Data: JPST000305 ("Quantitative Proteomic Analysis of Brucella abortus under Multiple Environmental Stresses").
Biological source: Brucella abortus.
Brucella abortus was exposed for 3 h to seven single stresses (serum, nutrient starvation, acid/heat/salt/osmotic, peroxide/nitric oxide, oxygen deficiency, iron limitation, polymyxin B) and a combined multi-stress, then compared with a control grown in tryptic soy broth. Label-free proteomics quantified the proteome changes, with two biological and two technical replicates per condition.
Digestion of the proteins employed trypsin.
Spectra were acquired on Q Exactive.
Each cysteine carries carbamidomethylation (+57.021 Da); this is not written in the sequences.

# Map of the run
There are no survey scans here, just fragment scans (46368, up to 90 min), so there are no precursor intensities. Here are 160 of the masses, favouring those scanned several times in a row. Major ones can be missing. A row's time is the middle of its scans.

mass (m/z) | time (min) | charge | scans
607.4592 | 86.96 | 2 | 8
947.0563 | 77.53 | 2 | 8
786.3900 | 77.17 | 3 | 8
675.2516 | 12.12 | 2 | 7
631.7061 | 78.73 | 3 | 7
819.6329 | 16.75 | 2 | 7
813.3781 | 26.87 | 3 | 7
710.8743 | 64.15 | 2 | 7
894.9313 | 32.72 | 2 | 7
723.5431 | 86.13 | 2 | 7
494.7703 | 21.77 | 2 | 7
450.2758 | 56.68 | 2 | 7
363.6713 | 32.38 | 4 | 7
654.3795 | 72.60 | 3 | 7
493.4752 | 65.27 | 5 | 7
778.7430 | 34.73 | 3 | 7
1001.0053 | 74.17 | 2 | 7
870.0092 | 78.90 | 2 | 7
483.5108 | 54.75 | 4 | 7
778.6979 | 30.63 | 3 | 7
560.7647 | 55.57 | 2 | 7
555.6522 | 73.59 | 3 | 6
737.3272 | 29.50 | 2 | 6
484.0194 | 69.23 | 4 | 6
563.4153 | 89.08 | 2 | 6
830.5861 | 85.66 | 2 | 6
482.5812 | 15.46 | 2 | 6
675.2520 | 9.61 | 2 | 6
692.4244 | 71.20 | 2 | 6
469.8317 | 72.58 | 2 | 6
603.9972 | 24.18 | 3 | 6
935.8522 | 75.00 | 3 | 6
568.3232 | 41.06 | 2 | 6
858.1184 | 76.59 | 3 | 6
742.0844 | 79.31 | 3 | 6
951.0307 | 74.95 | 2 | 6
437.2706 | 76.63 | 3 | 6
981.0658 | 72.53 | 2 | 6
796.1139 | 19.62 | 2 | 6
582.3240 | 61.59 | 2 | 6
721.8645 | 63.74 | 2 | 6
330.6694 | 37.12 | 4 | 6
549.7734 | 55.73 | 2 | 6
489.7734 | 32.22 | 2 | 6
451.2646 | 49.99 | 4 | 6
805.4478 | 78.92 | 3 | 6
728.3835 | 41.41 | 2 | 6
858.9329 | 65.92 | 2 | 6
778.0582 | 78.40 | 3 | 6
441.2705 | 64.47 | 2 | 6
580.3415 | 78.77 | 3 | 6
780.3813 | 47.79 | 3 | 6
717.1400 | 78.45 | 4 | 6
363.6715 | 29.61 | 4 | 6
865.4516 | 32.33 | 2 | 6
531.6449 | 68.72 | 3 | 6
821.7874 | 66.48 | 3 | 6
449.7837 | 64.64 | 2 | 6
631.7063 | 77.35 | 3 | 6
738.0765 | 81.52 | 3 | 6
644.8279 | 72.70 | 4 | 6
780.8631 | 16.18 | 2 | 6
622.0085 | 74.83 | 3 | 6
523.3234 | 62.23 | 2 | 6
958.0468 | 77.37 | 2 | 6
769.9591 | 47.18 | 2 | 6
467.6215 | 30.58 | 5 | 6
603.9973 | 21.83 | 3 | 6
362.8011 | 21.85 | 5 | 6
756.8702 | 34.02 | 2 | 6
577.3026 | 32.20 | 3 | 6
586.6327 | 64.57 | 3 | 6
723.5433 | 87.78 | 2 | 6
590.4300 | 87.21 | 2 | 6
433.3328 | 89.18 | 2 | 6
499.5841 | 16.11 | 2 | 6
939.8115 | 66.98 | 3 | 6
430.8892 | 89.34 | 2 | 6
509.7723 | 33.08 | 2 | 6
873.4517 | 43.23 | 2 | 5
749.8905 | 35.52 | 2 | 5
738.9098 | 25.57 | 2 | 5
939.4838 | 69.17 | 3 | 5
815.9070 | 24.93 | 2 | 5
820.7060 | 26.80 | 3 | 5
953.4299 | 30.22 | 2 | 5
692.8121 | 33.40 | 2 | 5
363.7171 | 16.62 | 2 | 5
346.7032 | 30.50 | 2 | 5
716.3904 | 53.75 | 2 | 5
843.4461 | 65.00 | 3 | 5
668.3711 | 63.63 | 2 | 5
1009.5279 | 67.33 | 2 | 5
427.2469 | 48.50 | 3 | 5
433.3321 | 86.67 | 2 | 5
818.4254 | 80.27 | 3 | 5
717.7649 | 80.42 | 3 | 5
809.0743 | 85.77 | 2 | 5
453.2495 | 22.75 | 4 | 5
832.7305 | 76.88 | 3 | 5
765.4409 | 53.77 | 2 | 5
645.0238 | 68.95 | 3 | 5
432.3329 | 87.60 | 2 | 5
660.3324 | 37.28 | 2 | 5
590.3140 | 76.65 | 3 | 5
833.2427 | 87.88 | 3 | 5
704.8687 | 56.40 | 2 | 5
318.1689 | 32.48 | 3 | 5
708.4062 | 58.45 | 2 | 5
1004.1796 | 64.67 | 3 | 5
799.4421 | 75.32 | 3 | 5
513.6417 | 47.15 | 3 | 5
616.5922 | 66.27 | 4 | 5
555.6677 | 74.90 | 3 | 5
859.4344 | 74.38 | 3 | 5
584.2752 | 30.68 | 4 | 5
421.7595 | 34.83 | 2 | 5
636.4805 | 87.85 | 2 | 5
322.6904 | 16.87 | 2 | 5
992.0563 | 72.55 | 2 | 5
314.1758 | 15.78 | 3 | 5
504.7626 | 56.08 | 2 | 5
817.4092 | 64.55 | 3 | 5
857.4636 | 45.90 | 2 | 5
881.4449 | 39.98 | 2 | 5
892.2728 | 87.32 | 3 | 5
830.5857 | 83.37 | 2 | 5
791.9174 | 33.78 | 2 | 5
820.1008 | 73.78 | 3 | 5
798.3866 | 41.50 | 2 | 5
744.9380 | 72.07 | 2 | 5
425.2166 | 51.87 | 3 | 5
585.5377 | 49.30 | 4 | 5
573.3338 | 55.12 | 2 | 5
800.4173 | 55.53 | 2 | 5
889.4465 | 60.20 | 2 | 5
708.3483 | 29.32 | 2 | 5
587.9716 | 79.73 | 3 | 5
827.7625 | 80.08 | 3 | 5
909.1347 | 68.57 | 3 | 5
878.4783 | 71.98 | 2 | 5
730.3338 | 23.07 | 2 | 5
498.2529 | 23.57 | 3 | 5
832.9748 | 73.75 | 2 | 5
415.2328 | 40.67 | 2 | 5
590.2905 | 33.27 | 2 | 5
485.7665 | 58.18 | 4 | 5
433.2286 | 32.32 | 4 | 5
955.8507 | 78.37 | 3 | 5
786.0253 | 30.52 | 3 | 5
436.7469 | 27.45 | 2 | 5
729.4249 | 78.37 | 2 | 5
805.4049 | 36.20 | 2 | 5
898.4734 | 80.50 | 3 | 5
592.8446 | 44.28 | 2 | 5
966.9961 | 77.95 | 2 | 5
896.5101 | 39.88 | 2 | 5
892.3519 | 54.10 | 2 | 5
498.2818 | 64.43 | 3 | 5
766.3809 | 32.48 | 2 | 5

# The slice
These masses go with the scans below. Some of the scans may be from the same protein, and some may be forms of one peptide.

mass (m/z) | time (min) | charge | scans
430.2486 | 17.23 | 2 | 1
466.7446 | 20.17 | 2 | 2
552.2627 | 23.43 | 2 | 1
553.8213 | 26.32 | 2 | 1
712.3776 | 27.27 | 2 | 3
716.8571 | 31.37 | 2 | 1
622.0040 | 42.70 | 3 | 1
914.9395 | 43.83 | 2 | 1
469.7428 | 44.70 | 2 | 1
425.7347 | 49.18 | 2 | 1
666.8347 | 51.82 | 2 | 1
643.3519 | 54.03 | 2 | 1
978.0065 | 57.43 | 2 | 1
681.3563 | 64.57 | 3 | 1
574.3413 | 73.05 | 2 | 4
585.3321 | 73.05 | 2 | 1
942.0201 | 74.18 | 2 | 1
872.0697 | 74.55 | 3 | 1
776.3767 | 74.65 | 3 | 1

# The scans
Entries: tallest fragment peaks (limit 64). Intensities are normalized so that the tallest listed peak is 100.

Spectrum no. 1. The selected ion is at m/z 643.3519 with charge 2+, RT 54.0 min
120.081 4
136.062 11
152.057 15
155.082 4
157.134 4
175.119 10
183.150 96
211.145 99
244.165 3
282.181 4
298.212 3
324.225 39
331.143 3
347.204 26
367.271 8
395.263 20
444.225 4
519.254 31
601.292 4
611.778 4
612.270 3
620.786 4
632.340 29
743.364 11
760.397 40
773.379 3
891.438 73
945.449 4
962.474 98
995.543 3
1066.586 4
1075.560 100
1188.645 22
Potential peptides:
- PLLAMQLGDTAR - 99%
Source protein: Monooxygenase (BruAb1_0763, Q57E03)
Peak labels: 1075.560 (y10), 211.145 (b2), 962.474 (y9), 183.150 (a2), 891.438 (y8), 760.397 (y7), 324.225 (b3), 519.254 (y5), 632.340 (y6), 347.204 (y3), 1188.645 (y11), 395.263 (b4), 743.364 (y7-17), 175.119 (y1), 367.271 (a4), 945.449 (y9-17), 444.225 (y4-18), 331.143 (internal-AMQ), 298.212 (internal-LLA)

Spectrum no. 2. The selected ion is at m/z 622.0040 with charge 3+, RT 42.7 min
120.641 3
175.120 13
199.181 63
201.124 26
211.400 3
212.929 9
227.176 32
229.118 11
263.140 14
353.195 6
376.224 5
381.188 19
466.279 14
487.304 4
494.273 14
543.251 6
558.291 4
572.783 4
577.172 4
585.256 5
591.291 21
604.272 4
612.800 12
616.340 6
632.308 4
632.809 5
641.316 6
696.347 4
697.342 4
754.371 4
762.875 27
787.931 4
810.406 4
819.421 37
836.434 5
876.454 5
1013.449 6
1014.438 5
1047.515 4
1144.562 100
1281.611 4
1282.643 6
Potential peptides:
- LLISGVHPSTNEEALQR - 99%
Source protein: DUF218 domain-containing protein (BruAb1_1970, Q57AR0)
Peak labels: 1144.562 (y10), 199.181 (a2), 819.421 (y15(2+)), 227.176 (b2), 762.875 (y14(2+)), 201.124 (internal-IS), 381.188 (internal-SGVH), 175.120 (y1), 641.316 (y11(2+)), 616.340 (y5), 836.434 (b16-18(2+)), 632.809 (y11-17(2+)), 1047.515 (y9), 1281.611 (y11), 810.406 (y15-18(2+)), 632.308 (y11-18(2+)), 487.304 (y4), 572.783 (y10(2+)), 754.371 (y14-17(2+))

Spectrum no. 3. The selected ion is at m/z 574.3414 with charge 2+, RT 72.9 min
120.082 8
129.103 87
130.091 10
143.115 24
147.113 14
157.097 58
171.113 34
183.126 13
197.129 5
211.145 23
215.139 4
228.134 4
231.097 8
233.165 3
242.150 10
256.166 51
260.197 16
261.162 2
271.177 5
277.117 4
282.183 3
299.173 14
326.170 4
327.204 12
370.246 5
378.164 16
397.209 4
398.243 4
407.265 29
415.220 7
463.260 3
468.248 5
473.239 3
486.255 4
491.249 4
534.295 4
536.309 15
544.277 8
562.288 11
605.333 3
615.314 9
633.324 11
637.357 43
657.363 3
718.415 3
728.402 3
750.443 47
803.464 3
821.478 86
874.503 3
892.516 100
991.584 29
Potential peptides:
- GVVAALTEFLK - 99%
Source protein: Histidinol-phosphate aminotransferase (hisC, Q57AR7)
Peak labels: 892.516 (y8), 129.103 (a2), 821.478 (y7), 157.097 (b2), 256.166 (b3), 750.443 (y6), 637.357 (y5), 171.113 (internal-VA), 407.265 (y3), 991.584 (y9), 260.197 (y2), 378.164 (internal-TEF), 536.309 (y4), 147.113 (y1), 327.204 (b4), 242.150 (internal-VAA), 231.097 (internal-TE), 120.082 (immonium F), 415.220 (internal-ALTE), 197.129 (internal-LT-18), 370.246 (a5), 277.117 (internal-EF), 491.249 (internal-LTEF), 398.243 (b5), 215.139 (internal-LT), 803.464 (y7-18), 874.503 (y8-18), 233.165 (internal-FL-28), 261.162 (internal-FL)

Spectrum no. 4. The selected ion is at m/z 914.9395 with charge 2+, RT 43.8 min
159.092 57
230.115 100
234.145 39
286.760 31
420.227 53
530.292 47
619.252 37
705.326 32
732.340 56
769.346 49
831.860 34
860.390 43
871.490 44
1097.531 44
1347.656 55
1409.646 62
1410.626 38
Potential peptides:
- TGDHAHLQSIYADWSK - 90%
Source protein: Monooxygenase (BruAb1_0763, Q57E03)
Peak labels: 1409.646 (b13), 159.092 (immonium W), 732.340 (b7), 1347.656 (y11), 420.227 (y3), 769.346 (y6), 1097.531 (y9), 860.390 (b8), 234.145 (y2), 619.252 (b6), 705.326 (b13(2+))

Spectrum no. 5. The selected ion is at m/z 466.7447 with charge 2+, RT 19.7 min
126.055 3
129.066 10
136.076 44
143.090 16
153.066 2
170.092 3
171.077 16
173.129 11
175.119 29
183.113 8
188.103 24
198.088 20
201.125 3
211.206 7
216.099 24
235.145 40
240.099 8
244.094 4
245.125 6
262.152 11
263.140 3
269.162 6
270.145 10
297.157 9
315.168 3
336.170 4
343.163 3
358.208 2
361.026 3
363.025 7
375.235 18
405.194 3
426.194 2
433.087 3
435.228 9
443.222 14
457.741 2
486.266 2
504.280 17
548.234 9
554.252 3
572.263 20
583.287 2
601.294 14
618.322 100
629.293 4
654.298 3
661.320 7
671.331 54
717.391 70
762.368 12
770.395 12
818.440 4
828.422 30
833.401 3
Potential peptides:
- NTVNELSR - 99%
Source protein: YjiS-like domain-containing protein (BruAb2_0503, Q578L2)
Peak labels: 618.322 (y5), 717.391 (y6), 175.119 (y1), 188.103 (a2), 216.099 (b2), 198.088 (b2-18), 375.235 (y3), 504.280 (y4), 601.294 (y5-17), 262.152 (y2), 173.129 (internal-TV-28), 297.157 (b3-18), 183.113 (internal-TV-18), 245.125 (y2-17), 818.440 (y7), 244.094 (internal-NE), 343.163 (internal-VNE), 315.168 (b3), 201.125 (internal-TV), 358.208 (y3-17), 486.266 (y4-18), 457.741 (p-18(2+))
Looks chimeric with: YVVEHMR [z=2] - 263.140 (b2), 443.222 (y3), 572.263 (y4), 671.331 (y5), 770.395 (y6)

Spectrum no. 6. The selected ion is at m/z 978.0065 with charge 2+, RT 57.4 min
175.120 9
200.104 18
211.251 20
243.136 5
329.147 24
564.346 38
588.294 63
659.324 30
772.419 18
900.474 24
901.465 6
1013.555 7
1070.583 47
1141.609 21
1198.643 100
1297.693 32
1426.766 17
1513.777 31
Potential peptides:
- AQELSEVGAGLQLAPNAMR - 99%
Source protein: Monooxygenase (BruAb1_0763, Q57E03)
Peak labels: 1198.643 (y12), 588.294 (y5), 1070.583 (y10), 1297.693 (y13), 1513.777 (y15), 659.324 (y6), 900.474 (y8), 329.147 (b3), 1141.609 (y11), 772.419 (y7), 200.104 (b2), 1426.766 (y14), 175.120 (y1), 1013.555 (y9), 243.136 (internal-EL)

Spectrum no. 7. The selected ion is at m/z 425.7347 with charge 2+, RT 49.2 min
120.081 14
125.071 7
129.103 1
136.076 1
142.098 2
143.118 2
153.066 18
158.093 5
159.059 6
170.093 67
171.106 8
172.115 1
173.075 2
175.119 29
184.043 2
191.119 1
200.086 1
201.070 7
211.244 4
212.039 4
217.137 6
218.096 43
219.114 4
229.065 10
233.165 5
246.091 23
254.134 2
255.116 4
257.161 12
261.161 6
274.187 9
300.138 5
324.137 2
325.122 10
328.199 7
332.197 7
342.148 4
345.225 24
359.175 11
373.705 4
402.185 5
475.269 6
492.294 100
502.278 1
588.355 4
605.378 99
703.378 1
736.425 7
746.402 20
Potential peptides:
- NMLFAVR - 99%
Source protein: Monooxygenase (BruAb1_0763, Q57E03)
Peak labels: 492.294 (y4), 605.378 (y5), 218.096 (a2), 175.119 (y1), 345.225 (y3), 246.091 (b2), 120.081 (immonium F), 257.161 (y2-17), 359.175 (b3), 229.065 (b2-17), 274.187 (y2), 328.199 (y3-17), 332.197 (internal-LFA), 736.425 (y6), 261.161 (internal-LF), 475.269 (y4-17), 158.093 (y1-17), 233.165 (internal-LF-28), 219.114 (internal-FA), 588.355 (y5-17), 342.148 (b3-17), 191.119 (internal-FA-28)

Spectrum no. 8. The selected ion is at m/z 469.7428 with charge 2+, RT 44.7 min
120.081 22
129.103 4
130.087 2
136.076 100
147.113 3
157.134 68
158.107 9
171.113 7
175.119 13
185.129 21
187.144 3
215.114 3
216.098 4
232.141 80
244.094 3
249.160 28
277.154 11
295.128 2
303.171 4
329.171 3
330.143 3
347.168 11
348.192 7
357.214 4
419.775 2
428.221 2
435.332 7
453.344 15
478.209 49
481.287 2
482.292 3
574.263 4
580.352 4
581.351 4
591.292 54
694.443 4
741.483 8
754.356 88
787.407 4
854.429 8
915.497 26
Potential peptides:
- ALYLMDGR - 99%
Source protein: Monooxygenase (BruAb1_0763, Q57E03)
Peak labels: 136.076 (immonium Y), 754.356 (y6), 232.141 (y2), 157.134 (a2), 591.292 (y5), 478.209 (y4), 249.160 (internal-LY-28), 185.129 (b2), 175.119 (y1), 347.168 (y3), 277.154 (internal-LY), 348.192 (b3), 574.263 (y5-17), 215.114 (y2-17), 330.143 (y3-17)

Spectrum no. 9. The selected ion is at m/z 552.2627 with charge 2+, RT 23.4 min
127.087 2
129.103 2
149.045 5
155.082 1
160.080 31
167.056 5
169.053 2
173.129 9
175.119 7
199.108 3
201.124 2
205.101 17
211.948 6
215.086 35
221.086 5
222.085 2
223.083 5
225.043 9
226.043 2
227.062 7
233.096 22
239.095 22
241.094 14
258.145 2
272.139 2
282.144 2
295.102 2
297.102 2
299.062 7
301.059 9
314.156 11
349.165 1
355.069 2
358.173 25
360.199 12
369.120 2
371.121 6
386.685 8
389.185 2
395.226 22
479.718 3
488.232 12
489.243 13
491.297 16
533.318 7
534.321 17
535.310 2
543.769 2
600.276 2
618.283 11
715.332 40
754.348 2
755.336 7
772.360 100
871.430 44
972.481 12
Potential peptides:
- MTVGPEEANR - 99%
Source protein: Histidinol-phosphate aminotransferase (hisC, Q57AR7)
Peak labels: 772.360 (y7), 871.430 (y8), 715.332 (y6), 215.086 (b2-18), 358.173 (y6(2+)), 233.096 (b2), 205.101 (a2), 489.243 (y4), 972.481 (y9), 360.199 (y3), 314.156 (b3-18), 618.283 (y5), 173.129 (internal-TV-28), 386.685 (y7(2+)), 175.119 (y1), 755.336 (y7-17), 258.145 (internal-TVG), 127.087 (internal-GP-28), 201.124 (internal-TV), 754.348 (y7-18), 600.276 (y5-18), 389.185 (b4), 272.139 (y2-17), 349.165 (y6-18(2+)), 155.082 (internal-GP)

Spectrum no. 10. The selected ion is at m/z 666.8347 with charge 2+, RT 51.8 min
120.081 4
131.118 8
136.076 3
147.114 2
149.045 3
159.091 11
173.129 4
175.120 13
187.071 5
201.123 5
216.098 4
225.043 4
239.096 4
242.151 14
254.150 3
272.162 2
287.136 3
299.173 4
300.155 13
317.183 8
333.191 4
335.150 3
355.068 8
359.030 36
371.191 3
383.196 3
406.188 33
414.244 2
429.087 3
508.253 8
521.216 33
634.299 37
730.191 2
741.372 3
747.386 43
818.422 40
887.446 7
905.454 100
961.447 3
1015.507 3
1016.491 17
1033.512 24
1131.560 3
Potential peptides:
- ADLQSALLDACR - 99%
Source protein: Monooxygenase (BruAb1_0763, Q57E03)
Peak labels: 905.454 (y8), 747.386 (y6), 818.422 (y7), 634.299 (y5), 521.216 (y4), 406.188 (y3), 1033.512 (y9), 1016.491 (y9-17), 242.151 (internal-LQ), 300.155 (b3), 175.120 (y1), 508.253 (y9-18(2+)), 887.446 (y8-18), 187.071 (b2), 216.098 (internal-QS), 1015.507 (y9-18), 287.136 (internal-QSA), 335.150 (y2), 272.162 (a3)

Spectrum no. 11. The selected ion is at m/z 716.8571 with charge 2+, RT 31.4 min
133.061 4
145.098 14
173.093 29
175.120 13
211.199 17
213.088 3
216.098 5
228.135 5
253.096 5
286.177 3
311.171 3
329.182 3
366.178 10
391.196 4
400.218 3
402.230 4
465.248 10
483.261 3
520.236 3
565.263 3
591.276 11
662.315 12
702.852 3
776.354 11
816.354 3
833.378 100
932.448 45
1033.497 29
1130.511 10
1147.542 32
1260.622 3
Potential peptides:
- TALNTVGNAAESER - 99%
Source protein: DUF218 domain-containing protein (BruAb1_1970, Q57AR0)
Peak labels: 833.378 (y8), 932.448 (y9), 1147.542 (y11), 173.093 (b2), 1033.497 (y10), 145.098 (a2), 175.120 (y1), 662.315 (y6), 591.276 (y5), 776.354 (y7), 1130.511 (y11-17), 228.135 (internal-LN), 216.098 (internal-NT), 391.196 (y3), 520.236 (y4), 565.263 (y11-18(2+)), 483.261 (b5-18), 1260.622 (y12), 816.354 (y8-17), 400.218 (b4), 286.177 (b3), 311.171 (internal-LNT-18), 329.182 (internal-LNT)

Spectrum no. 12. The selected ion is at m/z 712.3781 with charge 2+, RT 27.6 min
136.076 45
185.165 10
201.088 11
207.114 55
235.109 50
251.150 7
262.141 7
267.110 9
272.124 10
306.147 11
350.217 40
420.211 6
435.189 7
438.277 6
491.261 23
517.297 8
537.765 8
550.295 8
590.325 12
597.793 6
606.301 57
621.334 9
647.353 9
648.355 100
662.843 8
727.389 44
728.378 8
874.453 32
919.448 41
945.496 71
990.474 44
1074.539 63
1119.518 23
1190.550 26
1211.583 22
Potential peptides: no peptide assigned
Some peaks fit a peptide that may have been co-isolated: AYAEAGSEEEQLK [z=2] - 235.109 (b2), 306.147 (b3), 435.189 (b4), 517.297 (y4), 990.474 (y9), 1119.518 (y10), 1190.550 (y11)

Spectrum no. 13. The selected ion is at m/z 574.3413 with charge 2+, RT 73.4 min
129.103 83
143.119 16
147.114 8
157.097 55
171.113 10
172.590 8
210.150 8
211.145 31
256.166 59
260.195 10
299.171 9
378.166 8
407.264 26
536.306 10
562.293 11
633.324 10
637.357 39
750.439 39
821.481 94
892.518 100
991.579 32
Same precursor as scan 3 and at about the same time. Recurring here: scan 3's y2, y3, y4, y5, y6, y7, y8 and y9.
Potential peptides:
- GVVAALTEFLK - 99%
Source protein: Histidinol-phosphate aminotransferase (hisC, Q57AR7)
Peak labels: 892.518 (y8), 821.481 (y7), 129.103 (a2), 256.166 (b3), 157.097 (b2), 750.439 (y6), 637.357 (y5), 991.579 (y9), 407.264 (y3), 143.119 (internal-VA-28), 171.113 (internal-VA), 260.195 (y2), 536.306 (y4), 378.166 (internal-TEF), 147.114 (y1)

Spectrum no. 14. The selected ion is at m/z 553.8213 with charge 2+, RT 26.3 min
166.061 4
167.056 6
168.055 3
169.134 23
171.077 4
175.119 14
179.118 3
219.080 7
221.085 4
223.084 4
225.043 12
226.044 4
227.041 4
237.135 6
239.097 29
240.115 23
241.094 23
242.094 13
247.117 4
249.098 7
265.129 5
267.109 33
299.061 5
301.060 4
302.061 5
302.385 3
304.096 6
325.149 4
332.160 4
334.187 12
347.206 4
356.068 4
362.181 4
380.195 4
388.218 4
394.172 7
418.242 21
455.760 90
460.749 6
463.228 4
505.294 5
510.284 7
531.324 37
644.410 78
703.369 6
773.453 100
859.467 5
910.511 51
Potential peptides:
- PVHEILAATR - 99%
Source protein: Monooxygenase (BruAb1_0763, Q57E03)
Peak labels: 773.453 (y7), 455.760 (y8(2+)), 644.410 (y6), 910.511 (y8), 531.324 (y5), 267.109 (internal-HE), 169.134 (a2), 418.242 (y4), 175.119 (y1), 334.187 (b3), 249.098 (internal-HE-18), 237.135 (internal-VH), 505.294 (y9(2+)), 380.195 (internal-HEI), 362.181 (internal-HEI-18), 463.228 (b4), 347.206 (y3), 179.118 (b2-18)

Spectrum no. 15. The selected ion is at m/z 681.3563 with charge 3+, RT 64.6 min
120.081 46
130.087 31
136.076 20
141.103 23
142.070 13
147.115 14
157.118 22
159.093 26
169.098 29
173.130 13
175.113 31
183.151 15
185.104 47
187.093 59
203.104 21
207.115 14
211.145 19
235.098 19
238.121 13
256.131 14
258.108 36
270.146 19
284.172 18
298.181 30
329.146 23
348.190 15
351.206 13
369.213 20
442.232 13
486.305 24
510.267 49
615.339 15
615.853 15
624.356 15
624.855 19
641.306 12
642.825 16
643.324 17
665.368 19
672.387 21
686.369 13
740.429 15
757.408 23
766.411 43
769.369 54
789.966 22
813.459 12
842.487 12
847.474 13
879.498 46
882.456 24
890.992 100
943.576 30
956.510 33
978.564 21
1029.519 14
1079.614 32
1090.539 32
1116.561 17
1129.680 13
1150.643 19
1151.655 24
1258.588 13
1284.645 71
Potential peptides:
- TTLAADALPASFLGAMPEHK with an M+1 precursor - 99%
Source protein: Monooxygenase (BruAb1_0763, Q57E03)
Peak labels: 1284.645 (y12), 769.369 (y7), 510.267 (y4), 120.081 (immonium F), 258.108 (internal-AAD), 130.087 (y1-17), 298.181 (b3-18), 882.456 (y8), 329.146 (internal-AADA), 757.408 (b8), 203.104 (b2), 369.213 (b4-18), 284.172 (y2), 1116.561 (y10), 643.324 (y12(2+) iso1), 642.825 (y12(2+)), 348.190 (internal-SFL), 207.115 (y3(2+)), 256.131 (internal-PAS), 1029.519 (y9), 147.115 (y1), 238.121 (internal-PAS-18), 641.306 (y5)

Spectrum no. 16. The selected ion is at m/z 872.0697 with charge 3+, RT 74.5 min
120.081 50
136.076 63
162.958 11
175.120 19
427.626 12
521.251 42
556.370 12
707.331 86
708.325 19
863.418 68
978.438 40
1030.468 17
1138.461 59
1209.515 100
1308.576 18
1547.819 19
Potential peptides:
- ENSVETVEAAYLVACDGVWSMQR - 90%
Source protein: Monooxygenase (BruAb1_0763, Q57E03)
Peak labels: 1209.515 (y10), 707.331 (y5), 863.418 (y7), 136.076 (immonium Y), 1138.461 (y9), 521.251 (y4), 978.438 (y8), 175.120 (y1), 1308.576 (y11), 1030.468 (b10)

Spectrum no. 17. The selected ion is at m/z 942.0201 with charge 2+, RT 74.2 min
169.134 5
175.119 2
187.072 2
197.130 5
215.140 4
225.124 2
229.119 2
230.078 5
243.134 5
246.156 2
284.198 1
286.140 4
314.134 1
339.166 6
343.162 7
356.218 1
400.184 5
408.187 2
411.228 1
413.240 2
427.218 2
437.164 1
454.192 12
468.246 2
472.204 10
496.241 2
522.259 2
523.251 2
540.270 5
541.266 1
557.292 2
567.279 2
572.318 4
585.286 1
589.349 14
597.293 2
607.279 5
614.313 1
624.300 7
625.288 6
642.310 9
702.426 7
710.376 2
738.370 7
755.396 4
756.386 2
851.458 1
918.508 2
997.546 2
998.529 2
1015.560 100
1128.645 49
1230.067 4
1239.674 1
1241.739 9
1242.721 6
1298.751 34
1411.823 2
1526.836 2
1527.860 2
Potential peptides:
- ELNDLGILPSEIPFVAR - 99%
Source protein: YjiS-like domain-containing protein (BruAb2_0503, Q578L2)
Peak labels: 1015.560 (y9), 1128.645 (y10), 1298.751 (y12), 589.349 (y5), 454.192 (b4-18), 472.204 (b4), 1241.739 (y11), 642.310 (b6), 702.426 (y6), 343.162 (internal-LND), 624.300 (b6-18), 738.370 (b7-17), 625.288 (b6-17), 339.166 (b3-18), 400.184 (internal-NDLG), 230.078 (internal-ND), 243.134 (b2), 572.318 (y5-17), 755.396 (b7), 215.140 (a2), 286.140 (internal-DLG), 175.119 (y1), 567.279 (b5-18), 1411.823 (y13), 557.292 (a5), 427.218 (internal-LPSE), 918.508 (y8), 225.124 (b2-18), 229.119 (internal-DL), 998.529 (y9-17), 246.156 (y2), 997.546 (y9-18), 314.134 (internal-PSE), 284.198 (internal-LGI), 851.458 (b8-17), 614.313 (a6), 585.286 (b5)

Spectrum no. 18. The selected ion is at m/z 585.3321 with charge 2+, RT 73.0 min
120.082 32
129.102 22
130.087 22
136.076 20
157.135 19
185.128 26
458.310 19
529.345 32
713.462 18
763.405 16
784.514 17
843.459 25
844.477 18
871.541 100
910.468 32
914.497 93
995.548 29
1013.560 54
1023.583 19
Against scan 3, the neutral mass is about 21.98 Da heavier. Shifted by that mass: that scan's y7 to 843.459, y8 to 914.497, y9 to 1013.560.
Potential peptides:
- GVVAALTEFLK with a sodium ion in place of a proton (+21.982 Da); the site is not settled - 90%
Source protein: Histidinol-phosphate aminotransferase (hisC, Q57AR7)
Peak labels: 914.497 (y8), 1013.560 (y9), 120.082 (immonium F), 910.468 (b9), 995.548 (y9-18), 185.128 (internal-AL), 843.459 (y7), 130.087 (y1-17), 129.102 (a2), 157.135 (internal-AL-28), 763.405 (b8)

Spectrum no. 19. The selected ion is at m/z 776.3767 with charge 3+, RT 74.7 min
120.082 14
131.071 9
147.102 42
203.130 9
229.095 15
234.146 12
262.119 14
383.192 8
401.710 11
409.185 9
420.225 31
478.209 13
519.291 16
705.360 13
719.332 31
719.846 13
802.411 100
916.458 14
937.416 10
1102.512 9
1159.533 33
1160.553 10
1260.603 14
Potential peptides:
- GGNFFNFVAITGGENPGEVWSK - 90%
Source protein: Monooxygenase (BruAb1_0763, Q57E03)
Peak labels: 802.411 (y7), 1159.533 (y11), 420.225 (y3), 519.291 (y4), 229.095 (b3), 120.082 (immonium F), 1260.603 (y12), 916.458 (y8), 262.119 (internal-NF), 705.360 (y6), 234.146 (y2), 401.710 (y7(2+)), 937.416 (b9-17), 1102.512 (y10), 383.192 (internal-PGEV)

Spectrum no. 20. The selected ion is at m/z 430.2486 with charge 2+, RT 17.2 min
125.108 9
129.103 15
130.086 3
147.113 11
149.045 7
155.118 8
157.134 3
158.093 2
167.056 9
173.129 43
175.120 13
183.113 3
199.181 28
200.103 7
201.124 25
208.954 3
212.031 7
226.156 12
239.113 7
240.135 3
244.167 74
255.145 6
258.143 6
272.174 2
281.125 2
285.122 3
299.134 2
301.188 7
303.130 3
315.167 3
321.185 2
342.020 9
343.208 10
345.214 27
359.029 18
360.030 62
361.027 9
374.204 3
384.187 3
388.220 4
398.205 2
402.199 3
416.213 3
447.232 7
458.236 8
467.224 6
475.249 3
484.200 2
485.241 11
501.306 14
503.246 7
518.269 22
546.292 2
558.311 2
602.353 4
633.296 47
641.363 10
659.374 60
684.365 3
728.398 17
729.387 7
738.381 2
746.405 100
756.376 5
Potential peptides:
- LSGTGVTPK - 99%
Source protein: Monooxygenase (BruAb1_0763, Q57E03)
Peak labels: 746.405 (y8), 244.167 (y2), 659.374 (y7), 173.129 (a2), 345.214 (y3), 201.124 (b2), 728.398 (y8-18), 129.103 (y1-18), 501.306 (y5), 226.156 (y2-18), 147.113 (y1), 641.363 (y7-18), 258.143 (b3), 602.353 (y6), 388.220 (a5), 240.135 (b3-18), 183.113 (b2-18), 130.086 (y1-17), 303.130 (internal-SGTG), 416.213 (b5), 315.167 (internal-GTGV), 398.205 (b5-18), 321.185 (y7-18(2+))

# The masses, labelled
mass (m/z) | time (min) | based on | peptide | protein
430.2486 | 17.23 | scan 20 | LSGTGVTPK | Monooxygenase (Q57E03)
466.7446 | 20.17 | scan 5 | NTVNELSR | YjiS-like domain-containing protein (Q578L2)
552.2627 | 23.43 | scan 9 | MTVGPEEANR | hisC
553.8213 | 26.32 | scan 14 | PVHEILAATR | Monooxygenase (Q57E03)
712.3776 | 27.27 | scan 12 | unlabelled | -
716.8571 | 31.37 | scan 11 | TALNTVGNAAESER | DUF218 domain-containing protein (Q57AR0)
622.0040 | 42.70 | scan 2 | LLISGVHPSTNEEALQR | DUF218 domain-containing protein (Q57AR0)
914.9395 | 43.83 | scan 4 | TGDHAHLQSIYADWSK | Monooxygenase (Q57E03)
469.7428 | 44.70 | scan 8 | ALYLMDGR | Monooxygenase (Q57E03)
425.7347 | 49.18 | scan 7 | NMLFAVR | Monooxygenase (Q57E03)
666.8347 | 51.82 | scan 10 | ADLQSALLDACR | Monooxygenase (Q57E03)
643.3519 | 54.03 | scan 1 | PLLAMQLGDTAR | Monooxygenase (Q57E03)
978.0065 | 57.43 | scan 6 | AQELSEVGAGLQLAPNAMR | Monooxygenase (Q57E03)
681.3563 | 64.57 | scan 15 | TTLAADALPASFLGAMPEHK with an M+1 precursor | Monooxygenase (Q57E03)
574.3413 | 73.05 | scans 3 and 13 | GVVAALTEFLK | hisC
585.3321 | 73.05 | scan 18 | GVVAALTEFLK with a sodium ion in place of a proton (+21.982 Da) (unlocalised) | hisC
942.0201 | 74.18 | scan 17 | ELNDLGILPSEIPFVAR | YjiS-like domain-containing protein (Q578L2)
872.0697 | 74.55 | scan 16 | ENSVETVEAAYLVACDGVWSMQR | Monooxygenase (Q57E03)
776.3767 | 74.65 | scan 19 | GGNFFNFVAITGGENPGEVWSK | Monooxygenase (Q57E03)

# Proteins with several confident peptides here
- Scans 1, 4, 6, 7, 8, 10, 14, 15, 16, 19 and 20: 11 peptides of Monooxygenase (BruAb1_0763, Q57E03). These scans cover residues 35-53, 64-80, 84-95, 108-119, 149-171, 189-208, 227-274 and 372-378 of its 401 residues.
- Scans 2 and 11: 2 peptides of DUF218 domain-containing protein (BruAb1_1970, Q57AR0). These scans cover residues 73-89 and 107-120 of its 212 residues.
- Scans 3, 9, 13 and 18: 2 peptides of Histidinol-phosphate aminotransferase (hisC, Q57AR7). These scans cover residues 345-365 of its 365 residues.
- Scans 5 and 17: 2 peptides of YjiS-like domain-containing protein (BruAb2_0503, Q578L2). These scans cover residues 19-26 and 31-47 of its 52 residues.